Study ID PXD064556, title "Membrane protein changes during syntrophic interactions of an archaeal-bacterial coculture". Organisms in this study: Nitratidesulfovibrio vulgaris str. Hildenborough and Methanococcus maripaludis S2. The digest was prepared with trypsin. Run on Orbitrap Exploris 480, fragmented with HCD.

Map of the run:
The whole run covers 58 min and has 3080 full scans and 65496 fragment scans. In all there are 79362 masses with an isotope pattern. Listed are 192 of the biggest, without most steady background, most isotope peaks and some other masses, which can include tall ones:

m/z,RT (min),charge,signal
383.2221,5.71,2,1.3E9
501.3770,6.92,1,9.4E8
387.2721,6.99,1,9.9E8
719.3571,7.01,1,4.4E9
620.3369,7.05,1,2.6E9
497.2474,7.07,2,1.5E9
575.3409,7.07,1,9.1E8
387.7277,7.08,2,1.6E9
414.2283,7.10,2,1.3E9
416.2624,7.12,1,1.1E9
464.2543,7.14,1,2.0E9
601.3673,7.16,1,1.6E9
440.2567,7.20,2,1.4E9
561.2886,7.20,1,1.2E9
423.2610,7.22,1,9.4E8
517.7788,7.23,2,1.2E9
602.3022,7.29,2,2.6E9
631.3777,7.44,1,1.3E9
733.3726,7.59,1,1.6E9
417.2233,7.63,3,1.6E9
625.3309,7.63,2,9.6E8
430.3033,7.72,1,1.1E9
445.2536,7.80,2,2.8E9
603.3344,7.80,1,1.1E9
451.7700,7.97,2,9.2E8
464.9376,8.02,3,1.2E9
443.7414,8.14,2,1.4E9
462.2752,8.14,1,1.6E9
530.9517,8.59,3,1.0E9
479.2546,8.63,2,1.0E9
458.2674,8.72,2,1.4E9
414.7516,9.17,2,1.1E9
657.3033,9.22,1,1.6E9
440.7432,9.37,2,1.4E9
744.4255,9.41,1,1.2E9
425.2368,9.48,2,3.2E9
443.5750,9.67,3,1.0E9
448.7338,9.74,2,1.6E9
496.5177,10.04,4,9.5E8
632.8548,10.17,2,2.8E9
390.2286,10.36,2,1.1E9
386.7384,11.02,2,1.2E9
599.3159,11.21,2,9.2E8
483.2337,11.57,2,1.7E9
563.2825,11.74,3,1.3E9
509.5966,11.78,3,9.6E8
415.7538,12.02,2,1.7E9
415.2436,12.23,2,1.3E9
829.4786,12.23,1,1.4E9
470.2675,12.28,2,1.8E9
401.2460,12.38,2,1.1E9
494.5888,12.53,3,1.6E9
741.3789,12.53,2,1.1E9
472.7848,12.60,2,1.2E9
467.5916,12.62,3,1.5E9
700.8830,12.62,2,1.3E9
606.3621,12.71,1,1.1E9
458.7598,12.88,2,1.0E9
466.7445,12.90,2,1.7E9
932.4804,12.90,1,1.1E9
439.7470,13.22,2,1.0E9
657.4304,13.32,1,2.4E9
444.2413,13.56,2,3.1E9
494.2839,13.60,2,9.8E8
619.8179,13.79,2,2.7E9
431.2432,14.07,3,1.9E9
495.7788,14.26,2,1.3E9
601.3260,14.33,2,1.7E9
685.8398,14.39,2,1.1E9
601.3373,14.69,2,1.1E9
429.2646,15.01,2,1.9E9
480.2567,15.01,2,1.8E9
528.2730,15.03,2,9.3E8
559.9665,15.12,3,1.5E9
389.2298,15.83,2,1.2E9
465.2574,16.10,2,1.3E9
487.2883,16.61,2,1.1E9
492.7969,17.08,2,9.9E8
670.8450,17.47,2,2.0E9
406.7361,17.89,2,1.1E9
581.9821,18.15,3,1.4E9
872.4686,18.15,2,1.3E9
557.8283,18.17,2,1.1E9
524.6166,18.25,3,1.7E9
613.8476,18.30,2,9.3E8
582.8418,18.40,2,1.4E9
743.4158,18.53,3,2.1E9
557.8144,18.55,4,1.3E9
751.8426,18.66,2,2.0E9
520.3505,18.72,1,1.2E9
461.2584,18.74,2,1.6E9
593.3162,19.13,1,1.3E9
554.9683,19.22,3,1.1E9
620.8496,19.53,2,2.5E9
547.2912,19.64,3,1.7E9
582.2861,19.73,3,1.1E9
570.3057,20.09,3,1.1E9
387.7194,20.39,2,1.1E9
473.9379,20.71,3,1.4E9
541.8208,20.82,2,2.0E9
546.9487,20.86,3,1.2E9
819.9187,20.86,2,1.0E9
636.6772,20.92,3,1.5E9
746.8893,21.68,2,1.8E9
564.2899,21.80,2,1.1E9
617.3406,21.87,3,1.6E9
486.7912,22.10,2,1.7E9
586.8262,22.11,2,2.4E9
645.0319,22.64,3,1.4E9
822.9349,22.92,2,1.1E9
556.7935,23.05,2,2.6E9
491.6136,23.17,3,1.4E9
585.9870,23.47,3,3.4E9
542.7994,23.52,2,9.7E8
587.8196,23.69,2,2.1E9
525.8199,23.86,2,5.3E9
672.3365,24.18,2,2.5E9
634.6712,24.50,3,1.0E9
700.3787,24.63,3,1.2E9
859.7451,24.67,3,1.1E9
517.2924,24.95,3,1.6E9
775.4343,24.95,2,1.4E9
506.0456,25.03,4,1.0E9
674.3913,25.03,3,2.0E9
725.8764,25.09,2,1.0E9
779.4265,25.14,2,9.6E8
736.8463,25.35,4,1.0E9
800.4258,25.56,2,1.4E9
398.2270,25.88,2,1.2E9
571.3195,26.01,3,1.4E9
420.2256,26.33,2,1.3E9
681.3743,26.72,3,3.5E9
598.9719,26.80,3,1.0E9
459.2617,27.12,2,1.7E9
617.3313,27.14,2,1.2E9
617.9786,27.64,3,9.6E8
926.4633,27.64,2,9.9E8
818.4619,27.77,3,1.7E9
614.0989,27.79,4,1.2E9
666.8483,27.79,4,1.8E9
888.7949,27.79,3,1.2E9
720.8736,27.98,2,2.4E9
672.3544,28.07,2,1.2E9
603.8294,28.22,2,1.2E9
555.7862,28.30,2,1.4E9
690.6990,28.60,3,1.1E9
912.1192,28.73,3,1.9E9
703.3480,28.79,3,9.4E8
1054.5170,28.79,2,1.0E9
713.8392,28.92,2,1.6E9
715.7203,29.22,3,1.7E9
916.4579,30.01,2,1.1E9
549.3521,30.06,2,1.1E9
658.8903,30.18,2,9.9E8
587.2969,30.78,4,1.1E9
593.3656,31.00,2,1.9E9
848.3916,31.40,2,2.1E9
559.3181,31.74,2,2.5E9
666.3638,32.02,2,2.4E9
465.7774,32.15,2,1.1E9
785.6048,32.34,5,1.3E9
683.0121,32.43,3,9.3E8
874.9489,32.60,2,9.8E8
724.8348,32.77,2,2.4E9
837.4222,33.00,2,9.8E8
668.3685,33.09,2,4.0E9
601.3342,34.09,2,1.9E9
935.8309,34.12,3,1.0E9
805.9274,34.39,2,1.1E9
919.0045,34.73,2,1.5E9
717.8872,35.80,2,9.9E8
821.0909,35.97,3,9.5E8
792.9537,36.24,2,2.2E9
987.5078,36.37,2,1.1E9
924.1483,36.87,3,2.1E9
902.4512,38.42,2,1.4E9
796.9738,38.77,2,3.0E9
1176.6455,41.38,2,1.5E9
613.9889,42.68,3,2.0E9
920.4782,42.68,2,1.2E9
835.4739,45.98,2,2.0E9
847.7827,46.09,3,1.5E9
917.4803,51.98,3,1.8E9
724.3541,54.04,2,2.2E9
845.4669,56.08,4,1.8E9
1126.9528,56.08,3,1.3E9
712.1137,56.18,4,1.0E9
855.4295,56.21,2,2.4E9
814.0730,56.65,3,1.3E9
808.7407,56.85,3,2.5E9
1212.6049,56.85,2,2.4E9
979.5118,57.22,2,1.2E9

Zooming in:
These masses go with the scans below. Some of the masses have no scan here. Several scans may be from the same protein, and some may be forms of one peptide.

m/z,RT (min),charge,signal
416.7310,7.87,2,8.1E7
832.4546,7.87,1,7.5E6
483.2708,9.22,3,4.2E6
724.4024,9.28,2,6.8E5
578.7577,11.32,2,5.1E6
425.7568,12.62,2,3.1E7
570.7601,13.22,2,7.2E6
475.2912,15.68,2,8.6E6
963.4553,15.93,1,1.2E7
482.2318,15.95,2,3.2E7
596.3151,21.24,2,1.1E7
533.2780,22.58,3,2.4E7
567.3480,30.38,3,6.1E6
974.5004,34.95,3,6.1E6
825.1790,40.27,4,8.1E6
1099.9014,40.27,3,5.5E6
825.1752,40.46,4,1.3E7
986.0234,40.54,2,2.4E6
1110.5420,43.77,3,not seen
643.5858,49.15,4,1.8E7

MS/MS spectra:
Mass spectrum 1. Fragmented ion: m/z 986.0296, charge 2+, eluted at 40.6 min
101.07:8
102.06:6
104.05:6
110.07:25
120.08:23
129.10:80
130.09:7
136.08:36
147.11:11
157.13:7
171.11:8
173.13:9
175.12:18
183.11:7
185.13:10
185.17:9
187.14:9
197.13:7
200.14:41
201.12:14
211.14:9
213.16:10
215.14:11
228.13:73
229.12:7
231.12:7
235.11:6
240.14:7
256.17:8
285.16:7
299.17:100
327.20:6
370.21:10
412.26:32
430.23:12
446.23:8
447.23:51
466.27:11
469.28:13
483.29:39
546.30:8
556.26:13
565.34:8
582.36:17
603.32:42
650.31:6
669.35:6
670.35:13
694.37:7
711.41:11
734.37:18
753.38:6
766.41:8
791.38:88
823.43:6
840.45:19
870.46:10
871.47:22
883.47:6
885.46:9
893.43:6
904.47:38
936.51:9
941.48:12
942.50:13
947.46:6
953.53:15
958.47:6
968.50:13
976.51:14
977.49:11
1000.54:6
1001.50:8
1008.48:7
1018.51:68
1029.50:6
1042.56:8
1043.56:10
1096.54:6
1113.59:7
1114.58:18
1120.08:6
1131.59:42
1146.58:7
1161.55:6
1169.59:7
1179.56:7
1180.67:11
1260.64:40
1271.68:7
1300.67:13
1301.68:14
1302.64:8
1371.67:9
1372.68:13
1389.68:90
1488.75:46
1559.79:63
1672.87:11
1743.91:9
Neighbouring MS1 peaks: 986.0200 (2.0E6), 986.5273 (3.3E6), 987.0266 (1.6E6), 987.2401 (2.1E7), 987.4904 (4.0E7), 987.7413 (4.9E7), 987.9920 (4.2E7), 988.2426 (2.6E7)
Interpretation: NIAIAVEELNLGMGVGSQR
Estimated confidence: 99%
Fragment matches:
101.07 imm(Q)
102.06 imm(E)
104.05 imm(M)
157.13 internal IA-CO
171.11 internal AV
175.12 y1
185.13 internal IA
200.14 a2
201.12 internal VE-CO
228.13 b2
229.12 internal VE
256.17 internal AIA
299.17 b3
412.26 b4
447.23 y4
466.27 b5-NH3
483.29 b5
546.30 y5
565.34 b6-NH3
582.36 b6
603.32 y6
694.37 b7-NH3
711.41 b7
734.37 y7
791.38 y8
840.45 b8
904.47 y9
936.51 b9-NH3
953.53 b9
1018.51 y10
1113.59 y11-H2O
1114.58 y11-NH3
1131.59 y11
1180.67 b11
1260.64 y12
1371.67 y13-H2O
1372.68 y13-H2O M+1
1389.68 y13
1488.75 y14
1559.79 y15
1672.87 y16
1743.91 y17

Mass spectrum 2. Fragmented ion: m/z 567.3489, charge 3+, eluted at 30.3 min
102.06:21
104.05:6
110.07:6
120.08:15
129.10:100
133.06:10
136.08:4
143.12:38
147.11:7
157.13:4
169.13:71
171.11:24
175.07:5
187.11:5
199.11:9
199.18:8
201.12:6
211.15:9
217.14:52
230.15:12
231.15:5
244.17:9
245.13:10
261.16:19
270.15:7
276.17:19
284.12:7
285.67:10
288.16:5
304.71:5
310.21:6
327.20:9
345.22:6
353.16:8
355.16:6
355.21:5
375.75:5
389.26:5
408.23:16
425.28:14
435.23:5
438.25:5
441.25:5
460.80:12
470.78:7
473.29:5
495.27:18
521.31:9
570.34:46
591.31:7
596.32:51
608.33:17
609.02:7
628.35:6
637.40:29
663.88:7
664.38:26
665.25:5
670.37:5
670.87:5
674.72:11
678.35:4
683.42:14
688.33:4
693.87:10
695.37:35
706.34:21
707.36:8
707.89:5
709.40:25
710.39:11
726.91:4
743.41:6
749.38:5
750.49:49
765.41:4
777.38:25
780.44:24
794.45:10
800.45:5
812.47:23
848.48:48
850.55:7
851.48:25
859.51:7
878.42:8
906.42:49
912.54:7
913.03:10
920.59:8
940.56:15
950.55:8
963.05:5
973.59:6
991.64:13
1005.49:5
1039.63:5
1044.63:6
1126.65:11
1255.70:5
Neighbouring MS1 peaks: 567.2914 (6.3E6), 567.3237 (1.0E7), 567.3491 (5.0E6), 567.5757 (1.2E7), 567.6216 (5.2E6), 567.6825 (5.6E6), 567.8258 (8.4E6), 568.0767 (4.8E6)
Interpretation: KLNAPLIVAAITGGHPK
Estimated confidence: 99%
Fragment matches:
110.07 imm(H)
129.10 y1-H2O
147.11 y1
244.17 y2
353.16 internal TGGH
355.21 y7^2+
375.75 b7^2+
425.28 b8^2+
438.25 y4
460.80 b9^2+
495.27 y5
596.32 y6
637.40 b6
709.40 y7
750.49 b7
780.44 y8
851.48 y9
920.59 b9
950.55 y10
991.64 b10
Likely co-fragmented peptide: KIFSDDAEVSSLFKN/3 at m/z 567.29, with y1 133.06, y2 261.16, b3 389.26, y3 408.23, y4 521.31, b5 591.31, y6 695.37, b6 706.34, b7 777.38, y7 794.45, b8 906.42, b9 1005.49

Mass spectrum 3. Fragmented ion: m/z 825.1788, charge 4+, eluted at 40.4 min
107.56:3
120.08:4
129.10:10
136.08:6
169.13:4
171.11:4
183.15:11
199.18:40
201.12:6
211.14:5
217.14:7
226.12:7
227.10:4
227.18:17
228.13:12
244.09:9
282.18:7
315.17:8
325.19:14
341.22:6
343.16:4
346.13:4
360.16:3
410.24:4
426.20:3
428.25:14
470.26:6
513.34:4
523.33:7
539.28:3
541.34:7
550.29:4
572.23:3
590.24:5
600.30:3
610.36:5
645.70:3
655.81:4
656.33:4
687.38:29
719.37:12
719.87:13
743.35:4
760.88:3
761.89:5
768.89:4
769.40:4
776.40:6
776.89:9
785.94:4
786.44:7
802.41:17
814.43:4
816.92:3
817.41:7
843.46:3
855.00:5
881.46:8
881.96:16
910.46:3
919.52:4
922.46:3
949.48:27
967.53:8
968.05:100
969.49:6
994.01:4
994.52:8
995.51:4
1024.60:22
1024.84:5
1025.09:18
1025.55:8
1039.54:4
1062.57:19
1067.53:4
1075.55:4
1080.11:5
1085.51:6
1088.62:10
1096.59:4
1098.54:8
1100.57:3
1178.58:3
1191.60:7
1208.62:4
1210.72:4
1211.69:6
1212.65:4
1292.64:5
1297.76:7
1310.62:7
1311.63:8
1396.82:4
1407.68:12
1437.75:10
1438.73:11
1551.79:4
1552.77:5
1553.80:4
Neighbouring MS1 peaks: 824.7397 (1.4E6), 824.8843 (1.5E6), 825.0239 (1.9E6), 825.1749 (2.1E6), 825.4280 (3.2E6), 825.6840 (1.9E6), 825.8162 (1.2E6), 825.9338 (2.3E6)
Interpretation: LLNEVSNLHQYPQPINPELMDEISKFTK
Estimated confidence: 45%
Next best: LINEVSNLHQYPQPINPELMDEISKFTK (45%)
Mass alone cannot separate the I and L versions.
Fragment matches, taking the likeliest candidate:
120.08 imm(F)
129.10 y1-H2O
136.08 imm(Y)
199.18 a2
227.18 b2
315.17 internal SNL
325.19 internal PIN
341.22 b3
343.16 internal NEV
360.16 internal LMD
470.26 b4
523.33 y4
610.36 y5
656.33 b11^2+
719.37 y12^2+
719.87 y12^2+ M+1
768.89 b13^2+
776.40 y13^2+
776.89 y13^2+ M+1
817.41 b14^2+
881.46 y15^2+
881.96 y15^2+ M+1
910.46 y23^3+
922.46 b16-NH3^2+
994.01 y17^2+
1075.55 y18^2+
1098.54 y9
1100.57 b19^2+
1437.75 y12
1551.79 y13
Likely co-fragmented peptide: LSVQLPEGAAIVSPVKDVLSISPR/3 at m/z 825.82, with b2 201.12, b4 428.25, b5 541.34, y11 1210.72, y12 1297.76, y13 1396.82

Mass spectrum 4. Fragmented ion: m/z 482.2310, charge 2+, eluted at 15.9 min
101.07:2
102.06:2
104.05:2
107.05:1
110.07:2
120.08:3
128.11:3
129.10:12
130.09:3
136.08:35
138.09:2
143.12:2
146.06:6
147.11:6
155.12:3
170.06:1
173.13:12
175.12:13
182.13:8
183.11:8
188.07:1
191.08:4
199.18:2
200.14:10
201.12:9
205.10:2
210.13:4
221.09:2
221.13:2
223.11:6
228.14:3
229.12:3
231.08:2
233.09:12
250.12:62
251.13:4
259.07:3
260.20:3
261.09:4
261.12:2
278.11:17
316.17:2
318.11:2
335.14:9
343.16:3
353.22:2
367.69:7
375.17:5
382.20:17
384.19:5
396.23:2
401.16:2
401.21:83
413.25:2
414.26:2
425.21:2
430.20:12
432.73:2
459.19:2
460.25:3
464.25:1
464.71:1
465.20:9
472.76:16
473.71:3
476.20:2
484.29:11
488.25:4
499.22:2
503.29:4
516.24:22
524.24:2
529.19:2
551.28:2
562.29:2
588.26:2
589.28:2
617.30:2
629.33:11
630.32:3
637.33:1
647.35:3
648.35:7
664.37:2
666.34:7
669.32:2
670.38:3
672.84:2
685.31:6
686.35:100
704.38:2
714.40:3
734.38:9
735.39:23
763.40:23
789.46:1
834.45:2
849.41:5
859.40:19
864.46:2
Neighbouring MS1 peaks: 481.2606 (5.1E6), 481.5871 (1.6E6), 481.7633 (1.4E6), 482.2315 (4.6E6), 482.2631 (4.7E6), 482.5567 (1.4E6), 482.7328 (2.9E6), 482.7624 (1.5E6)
Interpretation: NYGIDPER
Estimated confidence: 99%
Fragment matches:
102.06 imm(E)
136.08 imm(Y)
175.12 y1
201.12 internal ID-CO
221.09 internal YG
229.12 internal ID
250.12 a2
261.09 b2-NH3
278.11 b2
318.11 b3-NH3
335.14 b3
384.19 y3-NH3
401.21 y3
425.21 y7^2+
473.71 precursor-NH3^2+
499.22 y4-NH3
516.24 y4
629.33 y5
669.32 y6-NH3
686.35 y6
849.41 y7

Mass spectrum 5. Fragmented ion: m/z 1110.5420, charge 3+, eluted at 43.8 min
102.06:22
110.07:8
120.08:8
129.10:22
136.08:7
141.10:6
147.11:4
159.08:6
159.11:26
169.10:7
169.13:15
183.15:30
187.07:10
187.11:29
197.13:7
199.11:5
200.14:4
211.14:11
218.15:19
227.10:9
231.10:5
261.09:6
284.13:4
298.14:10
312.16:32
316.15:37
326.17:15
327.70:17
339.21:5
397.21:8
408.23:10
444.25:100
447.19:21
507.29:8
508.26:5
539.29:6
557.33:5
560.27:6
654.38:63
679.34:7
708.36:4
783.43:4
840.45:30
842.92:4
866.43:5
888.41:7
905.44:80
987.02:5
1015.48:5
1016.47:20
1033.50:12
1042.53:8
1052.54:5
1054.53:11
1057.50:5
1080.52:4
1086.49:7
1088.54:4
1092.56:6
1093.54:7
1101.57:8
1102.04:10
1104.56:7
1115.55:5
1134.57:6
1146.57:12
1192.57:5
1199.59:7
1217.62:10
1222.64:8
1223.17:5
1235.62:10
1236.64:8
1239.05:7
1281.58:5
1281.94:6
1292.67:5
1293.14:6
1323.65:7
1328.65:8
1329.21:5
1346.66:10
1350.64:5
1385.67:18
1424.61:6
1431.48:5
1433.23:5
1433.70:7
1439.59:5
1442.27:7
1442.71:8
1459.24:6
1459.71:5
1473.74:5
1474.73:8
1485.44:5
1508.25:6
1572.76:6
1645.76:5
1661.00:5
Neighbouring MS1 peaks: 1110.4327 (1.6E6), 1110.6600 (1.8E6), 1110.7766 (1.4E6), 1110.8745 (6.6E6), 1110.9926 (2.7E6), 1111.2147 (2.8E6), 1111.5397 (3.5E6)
Interpretation: SVEMIDADAMAIHFNPLQEAIQPEGDVNFK
Estimated confidence: 99%
Fragment matches:
102.06 imm(E)
110.07 imm(H)
120.08 imm(F)
129.10 y1-H2O
147.11 y1
159.11 a2
169.10 b2-H2O
187.11 b2
284.13 internal PEG
298.14 b3-H2O
316.15 b3
339.21 internal PLQ
408.23 y3
447.19 b4
507.29 y4
539.29 internal PLQEA
560.27 b5
679.34 y6
842.92 y15^2+
888.41 y8-NH3
905.44 y8
1015.48 y9-H2O
1016.47 y9-NH3
1033.50 y9
1146.57 y10
1199.59 y21^2+
1217.62 y11
1328.65 y12-H2O
1346.66 y12
1385.67 y25^2+
1433.70 y26-NH3^2+
1474.73 y13
1645.76 b15

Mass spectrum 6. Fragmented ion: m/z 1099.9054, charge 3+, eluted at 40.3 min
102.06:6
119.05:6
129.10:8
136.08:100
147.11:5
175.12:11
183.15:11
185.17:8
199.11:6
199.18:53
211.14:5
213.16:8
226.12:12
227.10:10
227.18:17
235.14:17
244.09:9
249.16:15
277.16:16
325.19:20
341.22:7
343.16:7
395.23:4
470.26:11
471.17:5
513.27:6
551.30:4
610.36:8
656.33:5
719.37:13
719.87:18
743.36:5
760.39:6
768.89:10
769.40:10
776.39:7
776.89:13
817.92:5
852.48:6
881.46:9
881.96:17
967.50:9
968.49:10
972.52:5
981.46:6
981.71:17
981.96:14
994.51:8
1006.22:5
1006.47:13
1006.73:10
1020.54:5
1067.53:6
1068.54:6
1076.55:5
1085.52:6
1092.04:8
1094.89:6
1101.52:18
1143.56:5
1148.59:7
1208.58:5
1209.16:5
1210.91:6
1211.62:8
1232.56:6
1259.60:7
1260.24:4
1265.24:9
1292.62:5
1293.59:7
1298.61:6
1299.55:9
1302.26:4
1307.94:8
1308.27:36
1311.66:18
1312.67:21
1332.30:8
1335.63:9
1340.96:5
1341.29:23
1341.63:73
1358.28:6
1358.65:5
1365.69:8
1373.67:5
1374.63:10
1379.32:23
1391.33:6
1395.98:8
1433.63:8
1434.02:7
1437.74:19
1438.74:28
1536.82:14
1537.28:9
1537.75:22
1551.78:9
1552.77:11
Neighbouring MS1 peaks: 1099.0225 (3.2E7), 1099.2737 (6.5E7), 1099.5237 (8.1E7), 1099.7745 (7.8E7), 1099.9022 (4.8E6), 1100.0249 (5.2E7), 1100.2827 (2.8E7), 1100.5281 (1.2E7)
Interpretation: LLNEVSNLHQYPQPINPELMDEISKFTK
Estimated confidence: 50%
Next best: LINEVSNLHQYPQPINPELMDEISKFTK (50%)
Mass alone cannot separate the I and L versions.
Fragment matches, taking the likeliest candidate:
102.06 imm(E)
129.10 y1-H2O
136.08 imm(Y)
147.11 y1
199.18 a2
227.18 b2
325.19 internal PIN
341.22 b3
343.16 internal NEV
395.23 y3
470.26 b4
610.36 y5
656.33 b11^2+
719.37 y12^2+
719.87 y12^2+ M+1
760.39 b13-NH3^2+
768.89 b13^2+
769.40 b13^2+ M+1
776.39 y13^2+
776.89 y13^2+ M+1
852.48 y7
881.46 y15^2+
881.96 y15^2+ M+1
967.50 y8
1020.54 b9
1092.04 b19-NH3^2+
1148.59 b10
1211.62 y10
1311.66 b11
1312.67 y22-H2O^2+
1437.74 y12
1438.74 y12 M+1
1551.78 y13

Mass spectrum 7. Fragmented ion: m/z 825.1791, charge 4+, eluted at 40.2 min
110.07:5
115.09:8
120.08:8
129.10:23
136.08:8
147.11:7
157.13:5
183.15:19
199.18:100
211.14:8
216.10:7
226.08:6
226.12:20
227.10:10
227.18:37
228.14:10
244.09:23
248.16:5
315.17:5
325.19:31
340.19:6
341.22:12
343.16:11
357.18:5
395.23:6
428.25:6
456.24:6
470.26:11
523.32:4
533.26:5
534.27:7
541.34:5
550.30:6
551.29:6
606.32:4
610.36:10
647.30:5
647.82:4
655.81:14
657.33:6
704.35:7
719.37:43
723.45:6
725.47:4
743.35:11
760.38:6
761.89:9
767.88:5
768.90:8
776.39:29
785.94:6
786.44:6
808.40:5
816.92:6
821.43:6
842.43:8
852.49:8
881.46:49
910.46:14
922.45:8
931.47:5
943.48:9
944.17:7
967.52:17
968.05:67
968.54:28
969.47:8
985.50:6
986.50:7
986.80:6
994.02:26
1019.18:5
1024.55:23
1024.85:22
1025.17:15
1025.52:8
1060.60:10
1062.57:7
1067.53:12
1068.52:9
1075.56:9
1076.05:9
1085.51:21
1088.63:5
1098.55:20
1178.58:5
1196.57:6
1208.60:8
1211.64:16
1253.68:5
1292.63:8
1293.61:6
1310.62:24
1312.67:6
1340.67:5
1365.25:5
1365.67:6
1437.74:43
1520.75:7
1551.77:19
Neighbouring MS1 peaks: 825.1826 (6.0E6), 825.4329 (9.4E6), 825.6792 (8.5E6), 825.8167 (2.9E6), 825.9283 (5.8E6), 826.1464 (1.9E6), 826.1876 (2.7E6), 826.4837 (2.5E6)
Interpretation: LLNEVSNLHQYPQPINPELMDEISKFTK
Estimated confidence: 50%
Next best: LINEVSNLHQYPQPINPELMDEISKFTK (50%)
Mass alone cannot separate the I and L versions.
Fragment matches, taking the likeliest candidate:
110.07 imm(H)
120.08 imm(F)
129.10 y1-H2O
136.08 imm(Y)
147.11 y1
183.15 internal PI-CO
199.18 a2
211.14 internal PI
216.10 internal NE-CO
226.08 internal NE-H2O
226.12 internal PQ
227.10 internal PE
227.18 b2
228.14 internal LN
244.09 internal NE
248.16 y2
315.17 internal SNL
325.19 internal PIN
341.22 b3
343.16 internal NEV
357.18 internal LNE
395.23 y3
456.24 internal LNEV
470.26 b4
523.32 y4
550.30 internal PQPIN
551.29 internal PINPE
606.32 y10^2+
610.36 y5
719.37 y12^2+
723.45 y6
760.38 b13-NH3^2+
767.88 y13-NH3^2+
768.90 b13^2+
776.39 y13^2+
852.49 y7
881.46 y15^2+
910.46 y23^3+
943.48 y24^3+
967.52 y8
985.50 y17-NH3^2+
986.50 y25^3+
994.02 y17^2+
1075.56 y18^2+
1098.55 y9
1211.64 y10
1312.67 y22-H2O^2+
1340.67 y11
1437.74 y12
1551.77 y13

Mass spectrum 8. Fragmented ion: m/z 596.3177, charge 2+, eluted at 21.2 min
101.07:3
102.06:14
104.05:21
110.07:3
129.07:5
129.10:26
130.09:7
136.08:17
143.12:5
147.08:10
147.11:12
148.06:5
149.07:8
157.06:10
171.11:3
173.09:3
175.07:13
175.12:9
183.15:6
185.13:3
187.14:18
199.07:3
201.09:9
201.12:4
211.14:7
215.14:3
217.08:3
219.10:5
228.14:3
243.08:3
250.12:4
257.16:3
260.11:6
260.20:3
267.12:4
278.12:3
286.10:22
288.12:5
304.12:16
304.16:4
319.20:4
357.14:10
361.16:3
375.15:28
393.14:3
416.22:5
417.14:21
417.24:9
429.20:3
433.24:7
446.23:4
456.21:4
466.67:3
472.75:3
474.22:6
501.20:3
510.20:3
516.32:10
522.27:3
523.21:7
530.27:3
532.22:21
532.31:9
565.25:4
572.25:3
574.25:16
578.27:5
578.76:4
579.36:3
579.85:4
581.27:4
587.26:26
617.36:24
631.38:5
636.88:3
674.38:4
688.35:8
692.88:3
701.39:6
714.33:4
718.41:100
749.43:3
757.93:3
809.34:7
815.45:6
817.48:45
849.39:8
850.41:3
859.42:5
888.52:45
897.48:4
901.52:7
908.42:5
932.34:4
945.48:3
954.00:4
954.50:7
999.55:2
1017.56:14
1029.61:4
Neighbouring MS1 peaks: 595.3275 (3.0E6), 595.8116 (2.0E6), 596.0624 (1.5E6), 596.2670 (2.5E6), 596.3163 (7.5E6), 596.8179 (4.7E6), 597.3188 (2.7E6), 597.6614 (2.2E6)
Interpretation: SSEAVTTVLER
Estimated confidence: 99%
Fragment matches:
102.06 imm(E)
143.12 internal AV-CO
147.08 a2
157.06 b2-H2O
171.11 internal AV
173.09 internal EA-CO
175.07 b2
175.12 y1
199.07 internal SE-H2O
201.09 internal EA
201.12 internal VT
217.08 internal SE
286.10 b3-H2O
288.12 internal SEA
304.12 b3
304.16 y2
357.14 b4-H2O
375.15 b4
417.24 y3
446.23 a5
456.21 b5-H2O
474.22 b5
516.32 y4
617.36 y5
701.39 y6-NH3
718.41 y6
817.48 y7
888.52 y8
999.55 y9-H2O
1017.56 y9
Likely co-fragmented peptide: MQTINYDIEDKKGNVVVNTAK/4 at m/z 595.81, with y1 147.11, b2 260.11, y3 319.20, b3 361.16, y4 433.24, y5 532.31, y6 631.38, y9 901.52, y10 1029.61

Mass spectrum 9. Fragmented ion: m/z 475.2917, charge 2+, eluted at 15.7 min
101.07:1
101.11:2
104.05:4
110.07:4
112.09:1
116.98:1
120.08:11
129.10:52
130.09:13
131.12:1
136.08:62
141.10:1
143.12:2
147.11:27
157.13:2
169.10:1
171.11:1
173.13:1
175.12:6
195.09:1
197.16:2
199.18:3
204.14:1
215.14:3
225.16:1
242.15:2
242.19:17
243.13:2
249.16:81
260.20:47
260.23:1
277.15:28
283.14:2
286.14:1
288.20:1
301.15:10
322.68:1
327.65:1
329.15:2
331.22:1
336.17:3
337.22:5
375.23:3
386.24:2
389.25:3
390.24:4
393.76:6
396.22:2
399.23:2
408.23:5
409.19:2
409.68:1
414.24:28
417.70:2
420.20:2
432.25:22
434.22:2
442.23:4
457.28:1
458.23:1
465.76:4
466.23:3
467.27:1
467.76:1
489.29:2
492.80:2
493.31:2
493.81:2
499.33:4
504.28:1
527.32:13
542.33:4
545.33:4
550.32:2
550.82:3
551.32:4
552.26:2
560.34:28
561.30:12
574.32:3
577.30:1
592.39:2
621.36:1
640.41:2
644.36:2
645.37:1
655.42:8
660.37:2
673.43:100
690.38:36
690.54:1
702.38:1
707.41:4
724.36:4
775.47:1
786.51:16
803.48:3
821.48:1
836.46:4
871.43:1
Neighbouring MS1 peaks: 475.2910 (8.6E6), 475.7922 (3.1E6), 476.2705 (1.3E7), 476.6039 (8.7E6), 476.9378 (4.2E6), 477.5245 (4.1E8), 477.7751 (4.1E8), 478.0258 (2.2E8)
Interpretation: YILKGDLK
Estimated confidence: 99%
Fragment matches:
101.11 imm(K)
129.10 y1-H2O
130.09 y1-NH3
136.08 imm(Y)
147.11 y1
242.19 y2-H2O
249.16 a2
260.20 y2
277.15 b2
286.14 internal GDL
337.22 y6^2+
375.23 y3
390.24 b3
393.76 y7^2+
414.24 y4-H2O
432.25 y4
542.33 y5-H2O
560.34 y5
655.42 y6-H2O
673.43 y6
690.38 b6
786.51 y7
Likely co-fragmented peptide: DGKHNFYGDTLR/3 at m/z 474.90, with y1 175.12, y2 288.20, b3 301.15, y3 389.25, y6 724.36, y7 871.43

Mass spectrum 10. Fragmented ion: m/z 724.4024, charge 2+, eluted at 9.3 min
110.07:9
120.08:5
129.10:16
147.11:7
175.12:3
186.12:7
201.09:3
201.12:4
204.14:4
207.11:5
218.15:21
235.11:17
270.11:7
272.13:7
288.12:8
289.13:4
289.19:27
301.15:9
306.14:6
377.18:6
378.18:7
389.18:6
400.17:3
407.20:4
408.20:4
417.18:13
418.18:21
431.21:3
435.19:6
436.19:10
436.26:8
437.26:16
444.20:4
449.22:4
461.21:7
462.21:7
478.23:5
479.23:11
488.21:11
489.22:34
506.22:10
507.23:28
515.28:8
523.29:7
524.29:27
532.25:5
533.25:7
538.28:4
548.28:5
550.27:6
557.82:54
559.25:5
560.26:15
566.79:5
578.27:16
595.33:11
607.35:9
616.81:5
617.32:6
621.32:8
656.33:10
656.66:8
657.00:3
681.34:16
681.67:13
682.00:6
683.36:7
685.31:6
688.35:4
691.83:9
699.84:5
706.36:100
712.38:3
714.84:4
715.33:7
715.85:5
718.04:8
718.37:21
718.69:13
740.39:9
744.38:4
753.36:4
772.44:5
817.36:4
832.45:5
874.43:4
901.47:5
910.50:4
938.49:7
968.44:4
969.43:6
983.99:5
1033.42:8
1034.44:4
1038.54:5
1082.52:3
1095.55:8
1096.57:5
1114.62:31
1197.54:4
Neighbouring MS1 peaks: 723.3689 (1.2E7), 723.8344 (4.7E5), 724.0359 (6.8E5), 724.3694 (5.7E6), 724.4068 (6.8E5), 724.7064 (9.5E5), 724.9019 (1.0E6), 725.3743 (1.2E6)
Interpretation: AYVPGKSKEEIAR
Estimated confidence: 90%
Fragment matches:
175.12 y1
207.11 a2
235.11 b2
557.82 y10^2+
607.35 y11^2+
617.32 y5
832.45 y7
1114.62 y10

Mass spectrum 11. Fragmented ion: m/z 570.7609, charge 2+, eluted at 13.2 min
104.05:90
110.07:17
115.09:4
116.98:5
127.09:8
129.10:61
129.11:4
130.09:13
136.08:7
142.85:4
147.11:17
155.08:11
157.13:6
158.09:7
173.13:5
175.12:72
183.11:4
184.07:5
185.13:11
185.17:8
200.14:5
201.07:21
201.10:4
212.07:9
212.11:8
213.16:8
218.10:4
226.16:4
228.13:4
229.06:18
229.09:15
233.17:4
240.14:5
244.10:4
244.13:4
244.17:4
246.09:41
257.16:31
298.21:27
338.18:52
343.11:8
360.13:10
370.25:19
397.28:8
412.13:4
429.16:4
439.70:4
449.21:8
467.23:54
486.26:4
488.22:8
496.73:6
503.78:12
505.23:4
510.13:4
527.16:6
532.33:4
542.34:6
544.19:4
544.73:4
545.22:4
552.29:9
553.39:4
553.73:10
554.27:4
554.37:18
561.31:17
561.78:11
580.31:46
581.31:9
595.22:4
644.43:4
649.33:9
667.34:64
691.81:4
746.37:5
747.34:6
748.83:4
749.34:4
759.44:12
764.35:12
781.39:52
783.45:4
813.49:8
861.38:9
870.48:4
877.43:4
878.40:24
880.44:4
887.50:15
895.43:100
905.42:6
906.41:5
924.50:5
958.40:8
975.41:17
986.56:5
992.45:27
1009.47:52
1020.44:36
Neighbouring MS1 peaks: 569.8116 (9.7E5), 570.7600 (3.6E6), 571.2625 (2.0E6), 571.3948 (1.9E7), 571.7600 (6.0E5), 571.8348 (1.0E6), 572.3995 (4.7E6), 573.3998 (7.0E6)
Interpretation: MNNNSIEYR
Estimated confidence: 99%
Fragment matches:
104.05 imm(M)
129.11 imm(R)
136.08 imm(Y)
158.09 y1-NH3
175.12 y1
218.10 a2
229.06 b2-NH3
229.09 internal NN
246.09 b2
338.18 y2
343.11 b3-NH3
360.13 b3
439.70 y7-NH3^2+
449.21 y3-H2O
467.23 y3
496.73 y8-NH3^2+
505.23 y8^2+
544.19 b5-NH3
580.31 y4
649.33 y5-H2O
667.34 y5
764.35 y6-NH3
781.39 y6
877.43 y7-H2O
878.40 y7-NH3
895.43 y7
992.45 y8-NH3
1009.47 y8

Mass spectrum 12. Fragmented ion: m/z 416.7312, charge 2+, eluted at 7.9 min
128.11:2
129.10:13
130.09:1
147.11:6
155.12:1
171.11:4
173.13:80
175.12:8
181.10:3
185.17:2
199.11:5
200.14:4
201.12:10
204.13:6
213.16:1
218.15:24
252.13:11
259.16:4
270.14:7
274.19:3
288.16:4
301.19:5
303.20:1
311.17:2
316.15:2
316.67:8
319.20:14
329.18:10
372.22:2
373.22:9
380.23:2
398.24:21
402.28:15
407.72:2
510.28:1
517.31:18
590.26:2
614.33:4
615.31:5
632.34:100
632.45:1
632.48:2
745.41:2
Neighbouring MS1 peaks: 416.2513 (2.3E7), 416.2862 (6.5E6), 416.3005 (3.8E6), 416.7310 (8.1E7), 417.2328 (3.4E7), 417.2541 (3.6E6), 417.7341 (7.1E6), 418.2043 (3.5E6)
Interpretation: SIDDKVR
Estimated confidence: 95%
Fragment matches:
173.13 a2
175.12 y1
201.12 b2
259.16 y4^2+
274.19 y2
288.16 a3
316.15 b3
316.67 y5^2+
373.22 y6^2+
402.28 y3
407.72 precursor-H2O^2+
517.31 y4
614.33 y5-H2O
615.31 y5-NH3
632.34 y5

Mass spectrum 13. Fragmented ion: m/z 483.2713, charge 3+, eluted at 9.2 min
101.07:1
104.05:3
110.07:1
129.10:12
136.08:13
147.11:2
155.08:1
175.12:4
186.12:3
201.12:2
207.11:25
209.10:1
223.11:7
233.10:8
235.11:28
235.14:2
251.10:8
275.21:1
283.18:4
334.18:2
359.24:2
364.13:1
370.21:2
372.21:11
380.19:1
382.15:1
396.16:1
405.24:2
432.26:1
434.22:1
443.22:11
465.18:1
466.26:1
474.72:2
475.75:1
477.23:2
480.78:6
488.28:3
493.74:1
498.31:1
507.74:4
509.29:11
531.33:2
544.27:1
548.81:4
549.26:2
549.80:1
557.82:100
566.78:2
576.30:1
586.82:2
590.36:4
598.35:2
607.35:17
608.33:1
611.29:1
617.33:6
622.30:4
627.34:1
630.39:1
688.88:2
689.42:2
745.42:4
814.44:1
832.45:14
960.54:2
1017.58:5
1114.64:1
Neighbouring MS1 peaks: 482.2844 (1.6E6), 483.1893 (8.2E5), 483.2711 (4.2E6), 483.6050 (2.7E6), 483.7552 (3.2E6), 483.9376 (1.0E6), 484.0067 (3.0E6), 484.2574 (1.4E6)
Same neutral mass as scan 10, in a different charge state and at about the same time. The peaks in common include scan 10's b2, y1, y5, y7, y10^2+ and y11^2+.
Interpretation: AYVPGKSKEEIAR
Estimated confidence: 99%
Fragment matches:
136.08 imm(Y)
155.08 internal PG
175.12 y1
186.12 internal GK
207.11 a2
235.11 b2
283.18 internal PGK
334.18 b3
359.24 y3
370.21 internal PGKS
372.21 y10^3+
405.24 y11^3+
480.78 y8^2+
488.28 y4
498.31 internal PGKSK
509.29 y9^2+
548.81 y10-H2O^2+
557.82 y10^2+
607.35 y11^2+
617.33 y5
688.88 y12^2+
745.42 y6
814.44 b8-NH3
832.45 y7
960.54 y8
1017.58 y9

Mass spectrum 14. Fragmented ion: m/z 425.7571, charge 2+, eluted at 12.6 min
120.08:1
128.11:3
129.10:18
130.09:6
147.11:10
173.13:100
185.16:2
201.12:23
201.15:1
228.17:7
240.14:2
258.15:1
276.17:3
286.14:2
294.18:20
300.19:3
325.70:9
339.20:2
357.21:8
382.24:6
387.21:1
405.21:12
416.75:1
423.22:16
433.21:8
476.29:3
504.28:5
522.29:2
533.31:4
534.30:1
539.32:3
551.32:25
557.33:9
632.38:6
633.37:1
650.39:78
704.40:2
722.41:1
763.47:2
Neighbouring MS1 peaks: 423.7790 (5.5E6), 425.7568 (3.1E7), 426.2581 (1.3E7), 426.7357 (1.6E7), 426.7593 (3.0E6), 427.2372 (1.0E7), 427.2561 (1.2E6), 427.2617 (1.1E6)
Interpretation: SIVKEFK
Estimated confidence: 99%
Fragment matches:
120.08 imm(F)
129.10 y1-H2O
130.09 y1-NH3
147.11 y1
173.13 a2
201.12 b2
228.17 internal VK
240.14 internal KE-H2O
258.15 internal KE
276.17 y2-H2O
294.18 y2
300.19 b3
325.70 y5^2+
339.20 internal VKE-H2O
357.21 internal VKE
382.24 y6^2+
405.21 y3-H2O
416.75 precursor-H2O^2+
423.22 y3
504.28 internal VKEF
533.31 y4-H2O
534.30 y4-NH3
539.32 b5-H2O
551.32 y4
557.33 b5
632.38 y5-H2O
650.39 y5
704.40 b6
763.47 y6

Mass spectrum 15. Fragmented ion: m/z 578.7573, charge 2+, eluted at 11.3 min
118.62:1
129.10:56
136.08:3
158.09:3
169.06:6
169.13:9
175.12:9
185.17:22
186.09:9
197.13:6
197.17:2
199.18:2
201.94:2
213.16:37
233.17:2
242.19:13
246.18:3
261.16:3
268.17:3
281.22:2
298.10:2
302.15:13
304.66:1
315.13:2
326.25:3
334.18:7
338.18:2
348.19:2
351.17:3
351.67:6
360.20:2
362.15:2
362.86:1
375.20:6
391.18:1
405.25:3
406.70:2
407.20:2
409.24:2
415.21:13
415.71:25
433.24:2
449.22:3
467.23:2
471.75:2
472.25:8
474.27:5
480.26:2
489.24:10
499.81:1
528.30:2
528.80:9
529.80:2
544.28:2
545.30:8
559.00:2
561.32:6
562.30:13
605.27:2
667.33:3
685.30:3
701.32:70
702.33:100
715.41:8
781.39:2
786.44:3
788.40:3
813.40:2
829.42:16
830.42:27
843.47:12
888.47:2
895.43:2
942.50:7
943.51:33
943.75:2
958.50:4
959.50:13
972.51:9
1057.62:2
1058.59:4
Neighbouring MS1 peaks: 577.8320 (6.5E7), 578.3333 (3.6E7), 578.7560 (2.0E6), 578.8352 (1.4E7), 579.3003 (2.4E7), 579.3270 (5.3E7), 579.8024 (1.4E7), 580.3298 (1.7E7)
Compared with scan 11, the neutral mass is about 15.99 Da heavier. Recurring here: that scan's y1, y2, y3, y5, y6 and y7.
Interpretation: M[Oxidation]NNNSIEYR
Estimated confidence: 90%
Fragment matches:
136.08 imm(Y)
158.09 y1-NH3
175.12 y1
334.18 y5^2+
338.18 y2
449.22 y3-H2O
467.23 y3
562.30 y4-H2O
667.33 y5
781.39 y6
895.43 y7
Likely co-fragmented peptide: GQEGAGIAVGNGK/2 at m/z 579.30, with b2 186.09, b3 315.13, y4 375.20, y5 474.27, y6 545.30, y8 715.41, y10 843.47, y11 972.51

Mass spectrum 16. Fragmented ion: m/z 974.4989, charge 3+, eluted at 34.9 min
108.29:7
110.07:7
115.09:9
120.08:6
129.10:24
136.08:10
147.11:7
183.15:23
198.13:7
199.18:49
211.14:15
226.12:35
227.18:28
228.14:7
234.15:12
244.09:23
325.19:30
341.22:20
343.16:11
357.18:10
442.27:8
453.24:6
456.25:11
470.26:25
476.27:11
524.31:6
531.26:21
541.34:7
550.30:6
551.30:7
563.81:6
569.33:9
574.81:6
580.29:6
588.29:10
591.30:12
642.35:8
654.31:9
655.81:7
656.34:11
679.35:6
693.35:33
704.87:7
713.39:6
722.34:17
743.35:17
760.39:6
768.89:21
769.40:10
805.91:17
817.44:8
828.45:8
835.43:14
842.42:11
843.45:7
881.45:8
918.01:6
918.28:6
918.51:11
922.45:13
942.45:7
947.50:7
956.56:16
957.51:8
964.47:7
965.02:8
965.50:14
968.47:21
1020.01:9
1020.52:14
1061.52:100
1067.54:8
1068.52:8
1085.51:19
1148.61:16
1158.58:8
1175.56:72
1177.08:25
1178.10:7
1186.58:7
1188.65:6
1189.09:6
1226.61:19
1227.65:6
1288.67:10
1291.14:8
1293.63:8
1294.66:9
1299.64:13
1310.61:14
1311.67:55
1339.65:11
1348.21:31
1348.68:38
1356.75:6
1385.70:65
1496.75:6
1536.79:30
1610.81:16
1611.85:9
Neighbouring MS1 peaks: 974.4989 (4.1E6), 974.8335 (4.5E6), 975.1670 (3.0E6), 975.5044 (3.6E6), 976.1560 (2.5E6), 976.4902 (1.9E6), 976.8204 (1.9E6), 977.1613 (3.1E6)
Interpretation: LLNEVSNLHQYPQPINPELMDEISK
Estimated confidence: 50%
Next best: LINEVSNLHQYPQPINPELMDEISK (50%)
Mass alone cannot separate the I and L versions.
Fragment matches, taking the likeliest candidate:
110.07 imm(H)
129.10 y1-H2O
136.08 imm(Y)
147.11 y1
183.15 internal PI-CO
198.13 internal PQ-CO
199.18 a2
211.14 internal PI
226.12 internal PQ
227.18 b2
228.14 internal LN
234.15 y2
244.09 internal NE
325.19 internal PIN
341.22 b3
343.16 internal NEV
357.18 internal LNE
442.27 a4
453.24 b4-NH3
456.25 internal LNEV
470.26 b4
476.27 y4
531.26 y9^2+
550.30 internal PQPIN
569.33 b5
574.81 b10^2+
588.29 y10^2+
591.30 y5
656.34 b11^2+
693.35 y12^2+
704.87 b12^2+
722.34 y6
760.39 b13-NH3^2+
768.89 b13^2+
805.91 y14^2+
817.44 b14^2+
835.43 y7
964.47 y8
1020.01 y17^2+
1061.52 y9
1067.54 y18-H2O^2+
1148.61 b10
1175.56 y10
1177.08 y20^2+
1226.61 y21^2+
1288.67 y11
1291.14 y22^2+
1294.66 b11-NH3
1311.67 b11
1339.65 y23-NH3^2+
1385.70 y12
1496.75 y13-NH3
1536.79 b13
1610.81 y14

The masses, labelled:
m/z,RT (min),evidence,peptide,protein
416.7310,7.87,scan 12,SIDDKVR,hisC
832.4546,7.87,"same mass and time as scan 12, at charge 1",SIDDKVR,hisC
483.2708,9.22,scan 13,AYVPGKSKEEIAR,hisC
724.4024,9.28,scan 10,AYVPGKSKEEIAR,hisC
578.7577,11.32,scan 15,M[Oxidation]NNNSIEYR,fni
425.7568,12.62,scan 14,SIVKEFK,hisC
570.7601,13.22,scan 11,MNNNSIEYR,fni
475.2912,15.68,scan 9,YILKGDLK,fni
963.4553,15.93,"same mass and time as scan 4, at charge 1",NYGIDPER,hisC
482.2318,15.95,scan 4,NYGIDPER,hisC
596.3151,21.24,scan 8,SSEAVTTVLER,fni
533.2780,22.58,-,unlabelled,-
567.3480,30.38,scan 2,KLNAPLIVAAITGGHPK,fni
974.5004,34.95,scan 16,LLNEVSNLHQYPQPINPELMDEISK (I or L uncertain),hisC
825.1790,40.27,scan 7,LLNEVSNLHQYPQPINPELMDEISKFTK (I or L uncertain),hisC
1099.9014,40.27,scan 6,LLNEVSNLHQYPQPINPELMDEISKFTK (I or L uncertain),hisC
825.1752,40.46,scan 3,LLNEVSNLHQYPQPINPELMDEISKFTK (I or L uncertain),hisC
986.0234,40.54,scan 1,NIAIAVEELNLGMGVGSQR,fni
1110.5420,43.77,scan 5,SVEMIDADAMAIHFNPLQEAIQPEGDVNFK,fni
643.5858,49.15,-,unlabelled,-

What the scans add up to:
- Scans 1, 2, 5, 8, 9, 11 and 15: 6 peptides of Isopentenyl-diphosphate delta-isomerase (fni, Q6M174). These scans cover residues 1-9, 58-74, 81-99, 144-173, 307-317 and 342-349 of its 355 residues.
- Scans 3, 4, 6, 7, 10, 12, 13, 14 and 16: 6 peptides of Histidinol-phosphate aminotransferase (hisC, P61003). These scans cover residues 2-36 and 57-84 of its 371 residues.